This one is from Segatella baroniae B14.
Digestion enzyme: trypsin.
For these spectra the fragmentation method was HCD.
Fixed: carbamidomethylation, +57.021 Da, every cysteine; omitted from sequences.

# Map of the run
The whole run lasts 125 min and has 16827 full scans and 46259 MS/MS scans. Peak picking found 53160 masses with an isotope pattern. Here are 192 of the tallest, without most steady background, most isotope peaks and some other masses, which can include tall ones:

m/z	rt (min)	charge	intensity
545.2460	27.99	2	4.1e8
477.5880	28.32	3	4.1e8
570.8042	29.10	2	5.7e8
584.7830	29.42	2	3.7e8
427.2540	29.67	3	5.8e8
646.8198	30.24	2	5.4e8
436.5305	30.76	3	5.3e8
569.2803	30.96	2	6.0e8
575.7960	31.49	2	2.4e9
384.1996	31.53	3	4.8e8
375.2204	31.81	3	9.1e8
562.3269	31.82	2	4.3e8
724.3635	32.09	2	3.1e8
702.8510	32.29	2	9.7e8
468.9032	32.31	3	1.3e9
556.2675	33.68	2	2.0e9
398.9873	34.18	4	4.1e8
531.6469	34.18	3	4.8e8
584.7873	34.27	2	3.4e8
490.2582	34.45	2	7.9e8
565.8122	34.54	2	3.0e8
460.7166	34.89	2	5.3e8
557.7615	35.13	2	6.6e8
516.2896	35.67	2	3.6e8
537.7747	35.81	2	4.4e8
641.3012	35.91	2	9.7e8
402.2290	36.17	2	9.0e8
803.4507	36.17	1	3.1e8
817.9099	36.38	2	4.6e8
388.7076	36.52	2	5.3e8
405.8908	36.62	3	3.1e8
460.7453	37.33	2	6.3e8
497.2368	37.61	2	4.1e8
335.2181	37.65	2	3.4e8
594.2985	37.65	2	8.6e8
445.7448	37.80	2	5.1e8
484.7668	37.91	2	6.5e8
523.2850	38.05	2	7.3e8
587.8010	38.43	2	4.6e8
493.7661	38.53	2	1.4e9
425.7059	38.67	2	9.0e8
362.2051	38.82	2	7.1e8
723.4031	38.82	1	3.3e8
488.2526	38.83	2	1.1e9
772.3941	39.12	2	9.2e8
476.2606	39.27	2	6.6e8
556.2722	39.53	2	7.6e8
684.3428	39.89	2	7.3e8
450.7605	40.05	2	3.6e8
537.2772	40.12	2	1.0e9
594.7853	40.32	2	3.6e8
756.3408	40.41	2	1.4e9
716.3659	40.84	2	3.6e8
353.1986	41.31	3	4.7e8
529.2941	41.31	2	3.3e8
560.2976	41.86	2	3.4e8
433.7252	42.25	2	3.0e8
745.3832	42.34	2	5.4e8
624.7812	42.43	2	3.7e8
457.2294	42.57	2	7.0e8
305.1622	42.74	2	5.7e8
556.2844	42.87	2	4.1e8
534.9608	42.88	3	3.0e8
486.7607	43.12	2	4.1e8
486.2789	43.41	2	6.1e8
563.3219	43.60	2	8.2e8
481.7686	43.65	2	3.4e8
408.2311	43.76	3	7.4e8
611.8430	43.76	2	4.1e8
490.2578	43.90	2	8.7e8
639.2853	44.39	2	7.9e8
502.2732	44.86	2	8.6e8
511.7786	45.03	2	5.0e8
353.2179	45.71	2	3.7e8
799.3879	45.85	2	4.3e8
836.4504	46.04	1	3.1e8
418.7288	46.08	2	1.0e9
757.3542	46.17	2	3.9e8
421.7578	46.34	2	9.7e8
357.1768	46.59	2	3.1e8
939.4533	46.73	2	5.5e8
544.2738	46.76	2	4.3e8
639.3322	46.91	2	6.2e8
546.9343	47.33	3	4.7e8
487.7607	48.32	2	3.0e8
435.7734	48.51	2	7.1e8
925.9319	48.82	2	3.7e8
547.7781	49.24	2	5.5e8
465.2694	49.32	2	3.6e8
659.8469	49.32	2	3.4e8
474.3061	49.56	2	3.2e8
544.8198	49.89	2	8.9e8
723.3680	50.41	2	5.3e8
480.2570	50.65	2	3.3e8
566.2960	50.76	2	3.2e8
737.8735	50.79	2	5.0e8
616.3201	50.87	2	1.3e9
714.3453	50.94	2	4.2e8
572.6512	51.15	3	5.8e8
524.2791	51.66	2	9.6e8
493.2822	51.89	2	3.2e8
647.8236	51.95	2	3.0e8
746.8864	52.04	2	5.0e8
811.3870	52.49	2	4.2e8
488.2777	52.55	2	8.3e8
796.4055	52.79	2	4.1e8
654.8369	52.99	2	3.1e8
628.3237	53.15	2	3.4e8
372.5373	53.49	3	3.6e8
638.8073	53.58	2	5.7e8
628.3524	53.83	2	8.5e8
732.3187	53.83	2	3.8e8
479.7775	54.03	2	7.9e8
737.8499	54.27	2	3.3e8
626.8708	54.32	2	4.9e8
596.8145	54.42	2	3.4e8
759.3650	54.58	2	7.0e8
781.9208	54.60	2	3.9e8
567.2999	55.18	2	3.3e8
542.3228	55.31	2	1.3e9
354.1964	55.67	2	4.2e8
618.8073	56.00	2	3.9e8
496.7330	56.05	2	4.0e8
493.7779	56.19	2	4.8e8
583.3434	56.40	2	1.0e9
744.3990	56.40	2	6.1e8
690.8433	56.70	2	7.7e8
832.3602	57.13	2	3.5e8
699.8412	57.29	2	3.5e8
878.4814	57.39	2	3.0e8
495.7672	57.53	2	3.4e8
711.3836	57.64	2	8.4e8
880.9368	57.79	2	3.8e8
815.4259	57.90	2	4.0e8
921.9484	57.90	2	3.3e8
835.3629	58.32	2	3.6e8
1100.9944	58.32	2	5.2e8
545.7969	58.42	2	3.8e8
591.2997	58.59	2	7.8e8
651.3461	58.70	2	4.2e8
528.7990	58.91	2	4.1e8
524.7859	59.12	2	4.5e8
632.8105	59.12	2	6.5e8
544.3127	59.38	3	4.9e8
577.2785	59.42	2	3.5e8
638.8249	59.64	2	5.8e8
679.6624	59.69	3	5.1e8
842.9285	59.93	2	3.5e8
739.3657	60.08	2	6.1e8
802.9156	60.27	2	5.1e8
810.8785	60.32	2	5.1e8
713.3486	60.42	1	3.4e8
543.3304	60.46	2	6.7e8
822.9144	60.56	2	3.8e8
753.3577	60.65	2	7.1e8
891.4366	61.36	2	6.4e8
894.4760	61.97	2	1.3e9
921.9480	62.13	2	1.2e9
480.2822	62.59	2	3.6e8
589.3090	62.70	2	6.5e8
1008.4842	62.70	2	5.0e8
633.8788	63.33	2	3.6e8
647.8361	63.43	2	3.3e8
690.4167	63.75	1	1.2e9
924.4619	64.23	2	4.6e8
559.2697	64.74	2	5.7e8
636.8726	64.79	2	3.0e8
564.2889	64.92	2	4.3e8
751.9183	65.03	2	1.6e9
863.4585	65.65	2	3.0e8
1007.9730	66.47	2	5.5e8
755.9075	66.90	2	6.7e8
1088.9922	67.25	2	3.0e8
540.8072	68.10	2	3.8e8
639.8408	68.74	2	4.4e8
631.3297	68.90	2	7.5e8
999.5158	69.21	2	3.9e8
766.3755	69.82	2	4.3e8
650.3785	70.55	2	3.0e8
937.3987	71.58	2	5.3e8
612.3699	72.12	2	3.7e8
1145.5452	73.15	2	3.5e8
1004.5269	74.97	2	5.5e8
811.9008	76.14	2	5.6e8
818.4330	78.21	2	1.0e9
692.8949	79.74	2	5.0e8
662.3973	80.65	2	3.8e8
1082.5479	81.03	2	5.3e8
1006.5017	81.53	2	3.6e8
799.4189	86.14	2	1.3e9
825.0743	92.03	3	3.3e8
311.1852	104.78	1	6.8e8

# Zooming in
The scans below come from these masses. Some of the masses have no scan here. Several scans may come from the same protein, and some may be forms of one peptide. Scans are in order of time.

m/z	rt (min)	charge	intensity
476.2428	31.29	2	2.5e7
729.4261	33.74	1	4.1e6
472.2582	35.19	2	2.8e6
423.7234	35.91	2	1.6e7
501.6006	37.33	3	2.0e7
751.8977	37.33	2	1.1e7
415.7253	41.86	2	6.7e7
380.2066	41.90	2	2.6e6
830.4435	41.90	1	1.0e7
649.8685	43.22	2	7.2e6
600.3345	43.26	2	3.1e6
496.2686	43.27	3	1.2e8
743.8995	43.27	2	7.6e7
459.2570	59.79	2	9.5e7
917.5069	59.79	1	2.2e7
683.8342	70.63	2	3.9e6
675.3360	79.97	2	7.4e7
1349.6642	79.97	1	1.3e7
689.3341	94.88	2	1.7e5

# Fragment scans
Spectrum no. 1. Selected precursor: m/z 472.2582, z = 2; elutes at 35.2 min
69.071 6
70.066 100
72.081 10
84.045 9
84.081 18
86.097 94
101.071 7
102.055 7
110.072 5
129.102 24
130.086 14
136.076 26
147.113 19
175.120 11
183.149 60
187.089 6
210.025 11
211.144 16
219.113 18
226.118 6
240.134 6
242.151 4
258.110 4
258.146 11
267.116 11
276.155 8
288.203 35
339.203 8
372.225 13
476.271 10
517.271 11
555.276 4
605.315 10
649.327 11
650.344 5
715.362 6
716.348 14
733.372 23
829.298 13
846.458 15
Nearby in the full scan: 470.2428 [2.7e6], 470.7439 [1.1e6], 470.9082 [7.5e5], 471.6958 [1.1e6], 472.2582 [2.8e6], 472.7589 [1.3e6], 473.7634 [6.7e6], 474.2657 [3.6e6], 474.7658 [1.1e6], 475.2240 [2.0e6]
Annotation:
- 70.066: Imm-P
- 84.045: Imm-E-H2O
- 84.081: Imm-K-NH3
- 86.097: Imm-L/I
- 101.071: Imm-Q
- 102.055: Imm-E
- 129.102: y1-H2O
- 130.086: y1-NH3
- 147.113: y1
- 183.149: a2
- 211.144: b2
- 242.151: int. LQ
- 258.110: int. QE
- 258.146: y2-H2O
- 276.155: y2
- 339.203: b3
- 476.271: y4
- 555.276: b5
- 605.315: y5
- 715.362: y6-H2O
- 716.348: y6-NH3
- 733.372: y6
- 846.458: y7
ID: PLQESIEK
Confidence: firm
Protein: Uncharacterized protein (PBR_0995, D8DXE7, Segatella baroniae)

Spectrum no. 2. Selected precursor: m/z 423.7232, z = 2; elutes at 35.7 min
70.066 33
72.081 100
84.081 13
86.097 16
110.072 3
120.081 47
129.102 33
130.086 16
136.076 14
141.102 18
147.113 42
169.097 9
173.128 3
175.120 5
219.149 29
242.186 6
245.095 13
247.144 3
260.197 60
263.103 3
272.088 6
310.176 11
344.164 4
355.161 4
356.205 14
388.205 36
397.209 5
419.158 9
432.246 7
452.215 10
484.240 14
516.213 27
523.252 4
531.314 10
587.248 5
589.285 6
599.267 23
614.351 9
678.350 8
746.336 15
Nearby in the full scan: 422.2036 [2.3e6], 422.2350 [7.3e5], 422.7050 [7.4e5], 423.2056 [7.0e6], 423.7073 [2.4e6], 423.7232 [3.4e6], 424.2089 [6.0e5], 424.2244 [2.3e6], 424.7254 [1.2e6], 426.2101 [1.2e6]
Annotation:
- 70.066: Imm-P
- 72.081: Imm-V
- 84.081: Imm-K-NH3
- 86.097: Imm-L/I
- 129.102: y1-H2O
- 130.086: y1-NH3
- 141.102: a2
- 147.113: y1
- 169.097: b2
- 242.186: y2-H2O
- 245.095: int. PM[Oxidation]
- 260.197: y2
- 344.164: int. PM[Oxidation]V
- 356.205: y7-CH4SO 2+
- 388.205: y7 2+
- 419.158: int. M[Oxidation]VGD
- 432.246: y4
- 516.213: int. PM[Oxidation]VGD
- 523.252: b6-CH4SO
- 531.314: y5
- 587.248: b6
- 614.351: y6-CH4SO
- 678.350: y6
ID: APM[Oxidation]VGDIK
Confidence: firm
Protein: Uncharacterized protein (PBR_0995, D8DXE7, Segatella baroniae)
Probable second peptide in the scan: VFDSSYK [z=2] - b2 247.144, y2 310.176, y3 397.209, y4 484.240, y5 599.267, y6 746.336

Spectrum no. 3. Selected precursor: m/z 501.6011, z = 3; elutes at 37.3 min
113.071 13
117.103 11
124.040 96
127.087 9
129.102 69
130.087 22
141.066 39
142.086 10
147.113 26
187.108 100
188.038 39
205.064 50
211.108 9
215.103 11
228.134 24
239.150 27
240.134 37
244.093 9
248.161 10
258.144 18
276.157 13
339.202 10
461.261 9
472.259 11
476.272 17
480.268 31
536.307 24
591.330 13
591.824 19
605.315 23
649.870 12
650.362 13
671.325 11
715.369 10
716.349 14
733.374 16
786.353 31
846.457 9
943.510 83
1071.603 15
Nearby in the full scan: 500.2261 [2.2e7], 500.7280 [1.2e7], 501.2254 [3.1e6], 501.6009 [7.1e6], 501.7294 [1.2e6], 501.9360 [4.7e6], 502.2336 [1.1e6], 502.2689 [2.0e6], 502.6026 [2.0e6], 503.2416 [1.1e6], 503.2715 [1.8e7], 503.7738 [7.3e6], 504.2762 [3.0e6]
Compared with scan 1, the neutral mass is about 559.28 Da heavier. The peaks in common include scan 1's y1, y2, y4, y5, y6 and y7.
Annotation:
- 129.102: y1-H2O
- 130.087: y1-NH3
- 141.066: b2-CH4SO
- 147.113: y1
- 205.064: b2
- 240.134: b3-CH4SO
- 258.144: y2-H2O
- 276.157: y2
- 339.202: int. PLQ
- 472.259: y8 2+
- 476.272: y4
- 480.268: parent-CH4SO 3+
- 536.307: y9 2+
- 591.330: y10-H2O 2+
- 591.824: y10-NH3 2+
- 605.315: y5
- 649.870: y11 2+
- 715.369: y6-H2O
- 716.349: y6-NH3
- 733.374: y6
- 846.457: y7
- 943.510: y8
- 1071.603: y9
ID: GM[Oxidation]VQKPLQESIEK
Confidence: firm
Protein: Uncharacterized protein (PBR_0995, D8DXE7, Segatella baroniae)

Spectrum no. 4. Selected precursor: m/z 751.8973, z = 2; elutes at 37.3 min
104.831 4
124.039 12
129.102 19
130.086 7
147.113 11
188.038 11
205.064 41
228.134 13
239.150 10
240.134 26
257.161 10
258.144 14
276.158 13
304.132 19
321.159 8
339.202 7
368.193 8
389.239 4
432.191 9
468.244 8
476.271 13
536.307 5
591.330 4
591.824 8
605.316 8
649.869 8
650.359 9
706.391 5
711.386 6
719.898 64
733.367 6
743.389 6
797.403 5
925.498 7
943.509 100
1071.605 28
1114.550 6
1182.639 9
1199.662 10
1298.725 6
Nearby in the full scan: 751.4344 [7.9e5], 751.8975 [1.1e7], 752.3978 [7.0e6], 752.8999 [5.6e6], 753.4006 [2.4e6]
Same neutral mass as scan 3, in a different charge state and at about the same time. Recurring here: scan 3's y2, y4, y5, y6, y8, y9, y9 2+ and y11 2+.
Annotation:
- 129.102: y1-H2O
- 130.086: y1-NH3
- 147.113: y1
- 205.064: b2
- 228.134: int. VQ
- 240.134: b3-CH4SO
- 257.161: int. QK
- 258.144: y2-H2O
- 276.158: y2
- 304.132: b3
- 339.202: int. PLQ
- 368.193: b4-CH4SO
- 389.239: y3
- 432.191: b4
- 468.244: int. PLQE
- 476.271: y4
- 536.307: y9 2+
- 591.330: y10-H2O 2+
- 591.824: y10-NH3 2+
- 605.316: y5
- 649.869: y11 2+
- 719.898: parent-CH4SO 2+
- 733.367: y6
- 743.389: parent-NH3 2+
- 925.498: y8-H2O
- 943.509: y8
- 1071.605: y9
- 1114.550: b10
- 1182.639: y10-NH3
- 1199.662: y10
- 1298.725: y11
ID: GM[Oxidation]VQKPLQESIEK
Confidence: firm
Protein: Uncharacterized protein (PBR_0995, D8DXE7, Segatella baroniae)

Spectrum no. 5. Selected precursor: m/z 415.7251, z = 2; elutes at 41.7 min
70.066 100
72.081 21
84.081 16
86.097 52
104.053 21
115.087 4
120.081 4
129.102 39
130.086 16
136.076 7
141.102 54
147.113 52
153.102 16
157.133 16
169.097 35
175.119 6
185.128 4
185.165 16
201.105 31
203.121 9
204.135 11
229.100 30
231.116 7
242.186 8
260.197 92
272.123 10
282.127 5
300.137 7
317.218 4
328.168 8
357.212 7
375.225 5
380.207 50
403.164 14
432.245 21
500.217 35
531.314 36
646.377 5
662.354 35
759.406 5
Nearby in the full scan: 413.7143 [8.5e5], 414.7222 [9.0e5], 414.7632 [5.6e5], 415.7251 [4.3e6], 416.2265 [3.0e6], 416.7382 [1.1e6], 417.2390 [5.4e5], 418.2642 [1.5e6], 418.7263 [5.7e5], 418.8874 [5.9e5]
Relative to scan 2, the neutral mass is about 16.00 Da lighter. Recurring here: that scan's b2, y1, y2, y4 and y5. Shifted by that mass, divided by the ion's charge: scan 2's y6 to 662.354, y7 2+ to 380.207.
Annotation:
- 70.066: Imm-P
- 72.081: Imm-V
- 84.081: Imm-K-NH3
- 86.097: Imm-L/I
- 104.053: Imm-M
- 129.102: y1-H2O
- 130.086: y1-NH3
- 141.102: a2
- 147.113: y1
- 169.097: b2
- 201.105: int. PM-CO
- 203.121: int. MV-CO
- 229.100: int. PM
- 231.116: int. MV
- 242.186: y2-H2O
- 260.197: y2
- 272.123: int. VGD
- 282.127: b3-H2O
- 300.137: b3
- 328.168: int. PMV
- 357.212: y3-H2O
- 375.225: y3
- 380.207: y7 2+
- 403.164: int. MVGD
- 432.245: y4
- 500.217: int. PMVGD
- 531.314: y5
- 662.354: y6
- 759.406: y7
ID: APMVGDIK
Confidence: firm
Protein: Uncharacterized protein (PBR_0995, D8DXE7, Segatella baroniae)

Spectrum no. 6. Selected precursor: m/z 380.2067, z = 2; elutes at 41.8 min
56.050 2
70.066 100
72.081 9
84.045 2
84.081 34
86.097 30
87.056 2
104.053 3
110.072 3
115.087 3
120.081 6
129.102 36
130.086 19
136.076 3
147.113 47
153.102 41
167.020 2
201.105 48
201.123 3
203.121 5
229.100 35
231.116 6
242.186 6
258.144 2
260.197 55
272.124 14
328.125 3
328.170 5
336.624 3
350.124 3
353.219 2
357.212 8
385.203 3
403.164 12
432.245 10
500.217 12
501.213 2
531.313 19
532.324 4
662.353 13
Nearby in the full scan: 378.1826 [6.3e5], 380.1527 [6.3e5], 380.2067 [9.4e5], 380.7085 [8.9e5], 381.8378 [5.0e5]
Relative to scan 5, this peptide measures about 71.04 Da lighter. Recurring here: that scan's y1, y2, y4, y5 and y6. Shifted by that mass: that scan's b3 to 229.100 (b2 here).
Annotation:
- 70.066: Imm-P
- 72.081: Imm-V
- 84.081: Imm-K-NH3
- 86.097: Imm-L/I
- 104.053: Imm-M
- 129.102: y1-H2O
- 130.086: y1-NH3
- 147.113: y1
- 201.105: a2
- 203.121: int. MV-CO
- 229.100: b2
- 231.116: int. MV
- 242.186: y2-H2O
- 260.197: y2
- 272.124: int. VGD
- 328.170: b3
- 357.212: y3-H2O
- 403.164: int. MVGD
- 432.245: y4
- 500.217: b5
- 531.313: y5
- 662.353: y6
ID: PMVGDIK
Confidence: firm
Protein: Uncharacterized protein (PBR_0995, D8DXE7, Segatella baroniae)

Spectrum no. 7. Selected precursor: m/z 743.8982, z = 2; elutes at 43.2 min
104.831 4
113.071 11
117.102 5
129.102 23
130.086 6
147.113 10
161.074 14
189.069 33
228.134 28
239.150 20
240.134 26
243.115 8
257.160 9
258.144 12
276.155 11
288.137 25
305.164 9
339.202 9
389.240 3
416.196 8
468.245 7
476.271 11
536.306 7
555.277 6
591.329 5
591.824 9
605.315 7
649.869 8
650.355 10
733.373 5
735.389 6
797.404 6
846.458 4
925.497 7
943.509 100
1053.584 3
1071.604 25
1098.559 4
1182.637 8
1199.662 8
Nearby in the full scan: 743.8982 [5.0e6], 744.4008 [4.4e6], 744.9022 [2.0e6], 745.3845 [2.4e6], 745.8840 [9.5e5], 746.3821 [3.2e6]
Compared with scan 4, this peptide measures about 16.00 Da lighter. Shared peaks include that scan's y4, y5, y6, y8, y9, y9 2+, y10 and y11 2+. Moved by the same mass: that scan's b2 to 189.069, b3 to 288.137, b4 to 416.196, b10 to 1098.559.
Annotation:
- 129.102: y1-H2O
- 130.086: y1-NH3
- 147.113: y1
- 161.074: a2
- 189.069: b2
- 228.134: int. VQ
- 257.160: int. QK
- 258.144: y2-H2O
- 276.155: y2
- 288.137: b3
- 339.202: int. PLQ
- 389.240: y3
- 416.196: b4
- 468.245: int. PLQE
- 476.271: y4
- 536.306: y9 2+
- 555.277: int. PLQES
- 591.329: y10-H2O 2+
- 591.824: y10-NH3 2+
- 605.315: y5
- 649.869: y11 2+
- 733.373: y6
- 735.389: parent-NH3 2+
- 846.458: y7
- 925.497: y8-H2O
- 943.509: y8
- 1053.584: y9-H2O
- 1071.604: y9
- 1098.559: b10
- 1182.637: y10-NH3
- 1199.662: y10
ID: GMVQKPLQESIEK
Confidence: firm
Protein: Uncharacterized protein (PBR_0995, D8DXE7, Segatella baroniae)

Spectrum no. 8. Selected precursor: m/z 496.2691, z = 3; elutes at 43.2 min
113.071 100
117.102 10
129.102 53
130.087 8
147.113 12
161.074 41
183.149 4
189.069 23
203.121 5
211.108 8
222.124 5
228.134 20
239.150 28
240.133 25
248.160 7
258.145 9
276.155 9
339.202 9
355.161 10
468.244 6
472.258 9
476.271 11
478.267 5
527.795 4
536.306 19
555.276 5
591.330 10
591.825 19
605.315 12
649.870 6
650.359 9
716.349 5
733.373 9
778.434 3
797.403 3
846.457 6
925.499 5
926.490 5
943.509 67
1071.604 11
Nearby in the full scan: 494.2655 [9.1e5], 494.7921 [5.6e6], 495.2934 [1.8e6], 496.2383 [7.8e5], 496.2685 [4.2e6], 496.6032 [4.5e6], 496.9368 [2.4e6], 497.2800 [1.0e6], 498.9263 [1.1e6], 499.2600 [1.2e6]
The same neutral mass as scan 7, in a different charge state and at about the same time. Recurring here: scan 7's y4, y5, y6, y7, y8, y9, y9 2+ and y11 2+.
Annotation:
- 129.102: y1-H2O
- 130.087: y1-NH3
- 147.113: y1
- 161.074: a2
- 189.069: b2
- 228.134: int. VQ
- 258.145: y2-H2O
- 276.155: y2
- 339.202: int. PLQ
- 468.244: int. PLQE
- 472.258: y8 2+
- 476.271: y4
- 527.795: y9-NH3 2+
- 536.306: y9 2+
- 555.276: int. PLQES
- 591.330: y10-H2O 2+
- 591.825: y10-NH3 2+
- 605.315: y5
- 649.870: y11 2+
- 716.349: y6-NH3
- 733.373: y6
- 846.457: y7
- 925.499: y8-H2O
- 926.490: y8-NH3
- 943.509: y8
- 1071.604: y9
ID: GMVQKPLQESIEK
Confidence: firm
Protein: Uncharacterized protein (PBR_0995, D8DXE7, Segatella baroniae)

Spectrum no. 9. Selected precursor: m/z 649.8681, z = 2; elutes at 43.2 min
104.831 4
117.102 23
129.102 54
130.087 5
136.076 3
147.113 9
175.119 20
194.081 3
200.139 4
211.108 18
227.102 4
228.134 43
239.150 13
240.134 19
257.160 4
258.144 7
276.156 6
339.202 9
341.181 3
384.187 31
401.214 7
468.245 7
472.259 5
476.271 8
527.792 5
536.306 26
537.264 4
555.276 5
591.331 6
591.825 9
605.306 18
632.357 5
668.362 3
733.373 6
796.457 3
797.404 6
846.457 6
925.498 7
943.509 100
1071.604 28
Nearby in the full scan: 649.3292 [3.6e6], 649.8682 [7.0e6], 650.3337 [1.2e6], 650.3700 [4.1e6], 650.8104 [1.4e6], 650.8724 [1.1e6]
Relative to scan 7, the neutral mass is about 188.06 Da lighter. Shared peaks include that scan's y1, y2, y4, y6, y7, y8, y9 and y9 2+. Moved by the same mass: that scan's b4 to 228.134 (b2 here).
Annotation:
- 129.102: y1-H2O
- 130.087: y1-NH3
- 147.113: y1
- 200.139: a2
- 211.108: b2-NH3
- 228.134: b2
- 257.160: int. QK
- 258.144: y2-H2O
- 276.156: y2
- 339.202: b3-NH3
- 468.245: int. PLQE
- 472.259: y8 2+
- 476.271: y4
- 527.792: y9-NH3 2+
- 536.306: y9 2+
- 555.276: int. PLQES
- 591.331: y10-H2O 2+
- 591.825: y10-NH3 2+
- 668.362: int. PLQESI
- 733.373: y6
- 846.457: y7
- 925.498: y8-H2O
- 943.509: y8
- 1071.604: y9
ID: VQKPLQESIEK
Confidence: firm
Protein: Uncharacterized protein (PBR_0995, D8DXE7, Segatella baroniae)

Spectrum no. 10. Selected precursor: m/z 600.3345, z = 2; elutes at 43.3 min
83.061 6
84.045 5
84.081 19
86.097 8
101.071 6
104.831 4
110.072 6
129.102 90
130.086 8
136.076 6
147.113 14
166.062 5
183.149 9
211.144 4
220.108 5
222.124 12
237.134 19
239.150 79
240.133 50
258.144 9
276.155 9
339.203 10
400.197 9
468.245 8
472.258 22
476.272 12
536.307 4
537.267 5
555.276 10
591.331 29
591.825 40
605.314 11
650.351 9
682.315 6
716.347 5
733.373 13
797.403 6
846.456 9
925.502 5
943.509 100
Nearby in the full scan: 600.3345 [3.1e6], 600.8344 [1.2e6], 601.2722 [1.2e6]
Relative to scan 9, the neutral mass is about 99.07 Da lighter. The peaks in common include that scan's y1, y2, y4, y6, y7, y8, y8 2+ and y9 2+.
Annotation:
- 84.045: Imm-E-H2O
- 84.081: Imm-K-NH3
- 86.097: Imm-L/I
- 101.071: a1
- 129.102: y1-H2O
- 130.086: y1-NH3
- 147.113: y1
- 183.149: int. PL-CO
- 211.144: int. PL
- 239.150: b2-H2O
- 240.133: b2-NH3
- 258.144: y2-H2O
- 276.155: y2
- 339.203: int. PLQ
- 468.245: int. PLQE
- 472.258: y8 2+
- 476.272: y4
- 536.307: y9 2+
- 555.276: int. PLQES
- 591.331: parent-H2O 2+
- 591.825: parent-NH3 2+
- 605.314: y5
- 716.347: y6-NH3
- 733.373: y6
- 846.456: y7
- 925.502: y8-H2O
- 943.509: y8
ID: QKPLQESIEK
Confidence: firm
Protein: Uncharacterized protein (PBR_0995, D8DXE7, Segatella baroniae)

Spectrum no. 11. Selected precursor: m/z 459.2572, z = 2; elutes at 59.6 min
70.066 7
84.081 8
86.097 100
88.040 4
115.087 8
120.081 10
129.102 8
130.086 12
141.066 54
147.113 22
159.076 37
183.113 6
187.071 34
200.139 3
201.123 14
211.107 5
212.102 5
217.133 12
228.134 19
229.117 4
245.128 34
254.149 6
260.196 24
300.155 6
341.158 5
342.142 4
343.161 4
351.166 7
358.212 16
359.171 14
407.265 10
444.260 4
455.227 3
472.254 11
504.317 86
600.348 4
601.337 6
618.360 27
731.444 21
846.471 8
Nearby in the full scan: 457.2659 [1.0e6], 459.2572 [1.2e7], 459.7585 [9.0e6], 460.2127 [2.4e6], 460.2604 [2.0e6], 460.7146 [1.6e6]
Annotation:
- 70.066: Imm-P
- 84.081: Imm-K-NH3
- 86.097: Imm-L/I
- 88.040: Imm-D
- 120.081: Imm-F
- 129.102: y1-H2O
- 130.086: y1-NH3
- 147.113: y1
- 159.076: a2
- 187.071: b2
- 200.139: int. LN-CO
- 201.123: int. DL-CO
- 212.102: int. NP
- 217.133: int. PF-CO
- 228.134: int. LN
- 229.117: int. DL
- 245.128: int. PF
- 260.196: y2
- 300.155: b3
- 343.161: int. DLN
- 358.212: int. PFI
- 359.171: int. NPF
- 407.265: y3
- 472.254: int. LNPF
- 504.317: y4
- 601.337: y5-NH3
- 618.360: y5
- 731.444: y6
- 846.471: y7
ID: ADLNPFIK
Confidence: firm
Protein: Uncharacterized protein (PBR_0995, D8DXE7, Segatella baroniae)

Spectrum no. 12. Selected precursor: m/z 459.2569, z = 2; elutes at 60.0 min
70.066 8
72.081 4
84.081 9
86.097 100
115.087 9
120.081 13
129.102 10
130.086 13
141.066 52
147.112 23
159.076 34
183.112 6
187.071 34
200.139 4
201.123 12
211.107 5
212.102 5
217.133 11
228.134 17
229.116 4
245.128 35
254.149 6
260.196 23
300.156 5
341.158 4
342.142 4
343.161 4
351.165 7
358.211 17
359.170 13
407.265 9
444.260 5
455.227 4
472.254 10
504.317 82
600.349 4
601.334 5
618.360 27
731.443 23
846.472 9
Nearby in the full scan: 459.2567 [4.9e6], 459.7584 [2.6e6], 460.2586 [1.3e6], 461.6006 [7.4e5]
The same precursor as scan 11 and at about the same time. The peaks in common include scan 11's b3, y1, y2, y3, y4, y5, y6 and y7.
Annotation:
- 70.066: Imm-P
- 84.081: Imm-K-NH3
- 86.097: Imm-L/I
- 120.081: Imm-F
- 129.102: y1-H2O
- 130.086: y1-NH3
- 147.112: y1
- 159.076: a2
- 187.071: b2
- 200.139: int. LN-CO
- 201.123: int. DL-CO
- 212.102: int. NP
- 217.133: int. PF-CO
- 228.134: int. LN
- 229.116: int. DL
- 245.128: int. PF
- 260.196: y2
- 300.156: b3
- 343.161: int. DLN
- 358.211: int. PFI
- 359.170: int. NPF
- 407.265: y3
- 472.254: int. LNPF
- 504.317: y4
- 601.334: y5-NH3
- 618.360: y5
- 731.443: y6
- 846.472: y7
ID: ADLNPFIK
Confidence: firm
Protein: Uncharacterized protein (PBR_0995, D8DXE7, Segatella baroniae)

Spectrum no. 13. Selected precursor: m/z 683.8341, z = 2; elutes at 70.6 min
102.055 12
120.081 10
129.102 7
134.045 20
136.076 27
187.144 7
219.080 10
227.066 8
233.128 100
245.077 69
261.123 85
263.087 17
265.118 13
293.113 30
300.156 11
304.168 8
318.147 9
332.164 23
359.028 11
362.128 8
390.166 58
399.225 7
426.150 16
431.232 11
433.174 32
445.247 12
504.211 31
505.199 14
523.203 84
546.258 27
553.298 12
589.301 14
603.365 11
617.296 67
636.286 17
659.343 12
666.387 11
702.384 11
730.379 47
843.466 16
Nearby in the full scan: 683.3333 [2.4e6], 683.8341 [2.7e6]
Annotation:
- 102.055: Imm-E
- 134.045: y1
- 136.076: Imm-Y
- 219.080: int. M[Oxidation]A
- 233.128: int. PY-CO
- 245.077: y2-H2O
- 261.123: int. PY
- 263.087: y2
- 265.118: int. YE-CO
- 293.113: int. YE
- 300.156: b3
- 318.147: int. VM[Oxidation]A
- 332.164: int. M[Oxidation]AI
- 390.166: int. PYE
- 399.225: b4
- 426.150: y3
- 431.232: int. VM[Oxidation]AI
- 433.174: int. ADVM[Oxidation]
- 445.247: int. M[Oxidation]AII
- 523.203: y4
- 546.258: b5
- 553.298: b6-CH4SO
- 589.301: a6
- 617.296: b6
- 636.286: y5
- 702.384: a7
- 730.379: b7
- 843.466: b8
ID: IADVM[Oxidation]AIIPYED selected as M+1
Confidence: firm
Protein: Uncharacterized protein (PBR_0995, D8DXE7, Segatella baroniae)

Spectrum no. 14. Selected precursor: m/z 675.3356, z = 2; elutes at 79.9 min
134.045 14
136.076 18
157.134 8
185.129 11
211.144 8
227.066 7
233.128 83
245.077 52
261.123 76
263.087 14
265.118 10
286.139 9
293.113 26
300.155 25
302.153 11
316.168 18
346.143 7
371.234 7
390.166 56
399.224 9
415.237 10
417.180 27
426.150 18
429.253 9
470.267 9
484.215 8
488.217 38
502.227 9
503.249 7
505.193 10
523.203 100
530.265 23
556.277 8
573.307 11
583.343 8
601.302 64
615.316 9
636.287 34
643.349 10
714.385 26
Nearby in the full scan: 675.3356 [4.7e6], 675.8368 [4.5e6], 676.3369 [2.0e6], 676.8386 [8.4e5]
Annotation:
- 134.045: y1
- 136.076: Imm-Y
- 157.134: a2
- 185.129: b2
- 211.144: int. IP
- 233.128: int. PY-CO
- 245.077: y2-H2O
- 261.123: int. PY
- 263.087: y2
- 265.118: int. YE-CO
- 286.139: int. ADV
- 293.113: int. YE
- 300.155: b3
- 302.153: int. VMA
- 316.168: int. MAI
- 346.143: int. DVM
- 390.166: int. PYE
- 399.224: b4
- 415.237: int. VMAI
- 417.180: int. ADVM
- 426.150: y3
- 429.253: int. MAII
- 503.249: int. IPYE
- 505.193: y4-H2O
- 523.203: y4
- 530.265: b5
- 573.307: a6
- 601.302: b6
- 636.287: y5
- 714.385: b7
ID: IADVMAIIPYED
Confidence: firm
Protein: Uncharacterized protein (PBR_0995, D8DXE7, Segatella baroniae)

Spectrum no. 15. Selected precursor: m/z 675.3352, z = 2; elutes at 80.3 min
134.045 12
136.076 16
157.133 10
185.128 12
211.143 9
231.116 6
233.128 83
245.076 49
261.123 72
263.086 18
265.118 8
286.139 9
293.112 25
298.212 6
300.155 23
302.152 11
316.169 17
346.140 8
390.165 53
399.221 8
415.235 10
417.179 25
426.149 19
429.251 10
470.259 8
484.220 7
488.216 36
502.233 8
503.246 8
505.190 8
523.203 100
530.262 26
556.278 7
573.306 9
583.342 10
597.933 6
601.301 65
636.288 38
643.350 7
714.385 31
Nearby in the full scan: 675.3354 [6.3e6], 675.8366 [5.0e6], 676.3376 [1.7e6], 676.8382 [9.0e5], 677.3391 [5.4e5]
The same precursor as scan 14 and at about the same time. Shared peaks include scan 14's b5, b6, b7, y1, y2, y3, y4 and y5.
Annotation:
- 134.045: y1
- 136.076: Imm-Y
- 157.133: a2
- 185.128: b2
- 211.143: int. IP
- 231.116: int. VM
- 233.128: int. PY-CO
- 245.076: y2-H2O
- 261.123: int. PY
- 263.086: y2
- 265.118: int. YE-CO
- 286.139: int. ADV
- 293.112: int. YE
- 298.212: int. AII
- 300.155: b3
- 302.152: int. VMA
- 316.169: int. MAI
- 346.140: int. DVM
- 390.165: int. PYE
- 399.221: b4
- 415.235: int. VMAI
- 417.179: int. ADVM
- 426.149: y3
- 429.251: int. MAII
- 503.246: int. IPYE
- 505.190: y4-H2O
- 523.203: y4
- 530.262: b5
- 573.306: a6
- 601.301: b6
- 636.288: y5
- 714.385: b7
ID: IADVMAIIPYED
Confidence: firm
Protein: Uncharacterized protein (PBR_0995, D8DXE7, Segatella baroniae)

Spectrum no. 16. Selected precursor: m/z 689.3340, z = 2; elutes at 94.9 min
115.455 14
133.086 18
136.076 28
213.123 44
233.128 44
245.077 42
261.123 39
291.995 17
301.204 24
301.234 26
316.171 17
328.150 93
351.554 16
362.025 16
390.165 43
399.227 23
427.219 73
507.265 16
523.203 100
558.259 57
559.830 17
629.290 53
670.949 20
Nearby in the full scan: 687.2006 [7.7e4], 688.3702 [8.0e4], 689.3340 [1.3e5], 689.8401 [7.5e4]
Against scan 14, this peptide measures about 28.00 Da heavier. Shared peaks include that scan's y4. Moved by the same mass: that scan's b2 to 213.123, b3 to 328.150, b4 to 427.219, b5 to 558.259, b6 to 629.290.
Annotation:
- 136.076: Imm-Y
- 213.123: b2
- 233.128: int. PY-CO
- 245.077: y2-H2O
- 261.123: int. PY
- 316.171: int. MAI
- 328.150: b3
- 390.165: int. PYE
- 427.219: b4
- 523.203: y4
- 558.259: b5
- 629.290: b6
ID: [Formyl]-IADVMAIIPYED
Confidence: good
Protein: Uncharacterized protein (PBR_0995, D8DXE7, Segatella baroniae)

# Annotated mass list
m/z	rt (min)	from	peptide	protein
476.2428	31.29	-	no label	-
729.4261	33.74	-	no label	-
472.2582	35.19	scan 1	PLQESIEK	Uncharacterized protein (D8DXE7)
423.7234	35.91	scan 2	APM[Oxidation]VGDIK	Uncharacterized protein (D8DXE7)
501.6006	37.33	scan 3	GM[Oxidation]VQKPLQESIEK	Uncharacterized protein (D8DXE7)
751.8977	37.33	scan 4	GM[Oxidation]VQKPLQESIEK	Uncharacterized protein (D8DXE7)
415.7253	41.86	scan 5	APMVGDIK	Uncharacterized protein (D8DXE7)
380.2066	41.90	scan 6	PMVGDIK	Uncharacterized protein (D8DXE7)
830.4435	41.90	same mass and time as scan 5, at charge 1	APMVGDIK	Uncharacterized protein (D8DXE7)
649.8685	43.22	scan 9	VQKPLQESIEK	Uncharacterized protein (D8DXE7)
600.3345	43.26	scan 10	QKPLQESIEK	Uncharacterized protein (D8DXE7)
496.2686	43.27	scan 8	GMVQKPLQESIEK	Uncharacterized protein (D8DXE7)
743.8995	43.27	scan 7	GMVQKPLQESIEK	Uncharacterized protein (D8DXE7)
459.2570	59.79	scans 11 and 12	ADLNPFIK	Uncharacterized protein (D8DXE7)
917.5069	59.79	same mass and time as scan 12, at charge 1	ADLNPFIK	Uncharacterized protein (D8DXE7)
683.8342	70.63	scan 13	IADVM[Oxidation]AIIPYED selected as M+1	Uncharacterized protein (D8DXE7)
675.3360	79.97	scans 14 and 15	IADVMAIIPYED	Uncharacterized protein (D8DXE7)
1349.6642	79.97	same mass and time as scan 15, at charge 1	IADVMAIIPYED	Uncharacterized protein (D8DXE7)
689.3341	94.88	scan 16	[Formyl]-IADVMAIIPYED	Uncharacterized protein (D8DXE7)

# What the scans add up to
- Scans 1, 2, 3, 4, 5, 6, 7, 8, 9, 10, 11, 12, 13, 14, 15 and 16: 8 peptides of Uncharacterized protein (PBR_0995, D8DXE7, Segatella baroniae). These scans cover residues 55-62 and 107-139 of its 139 residues.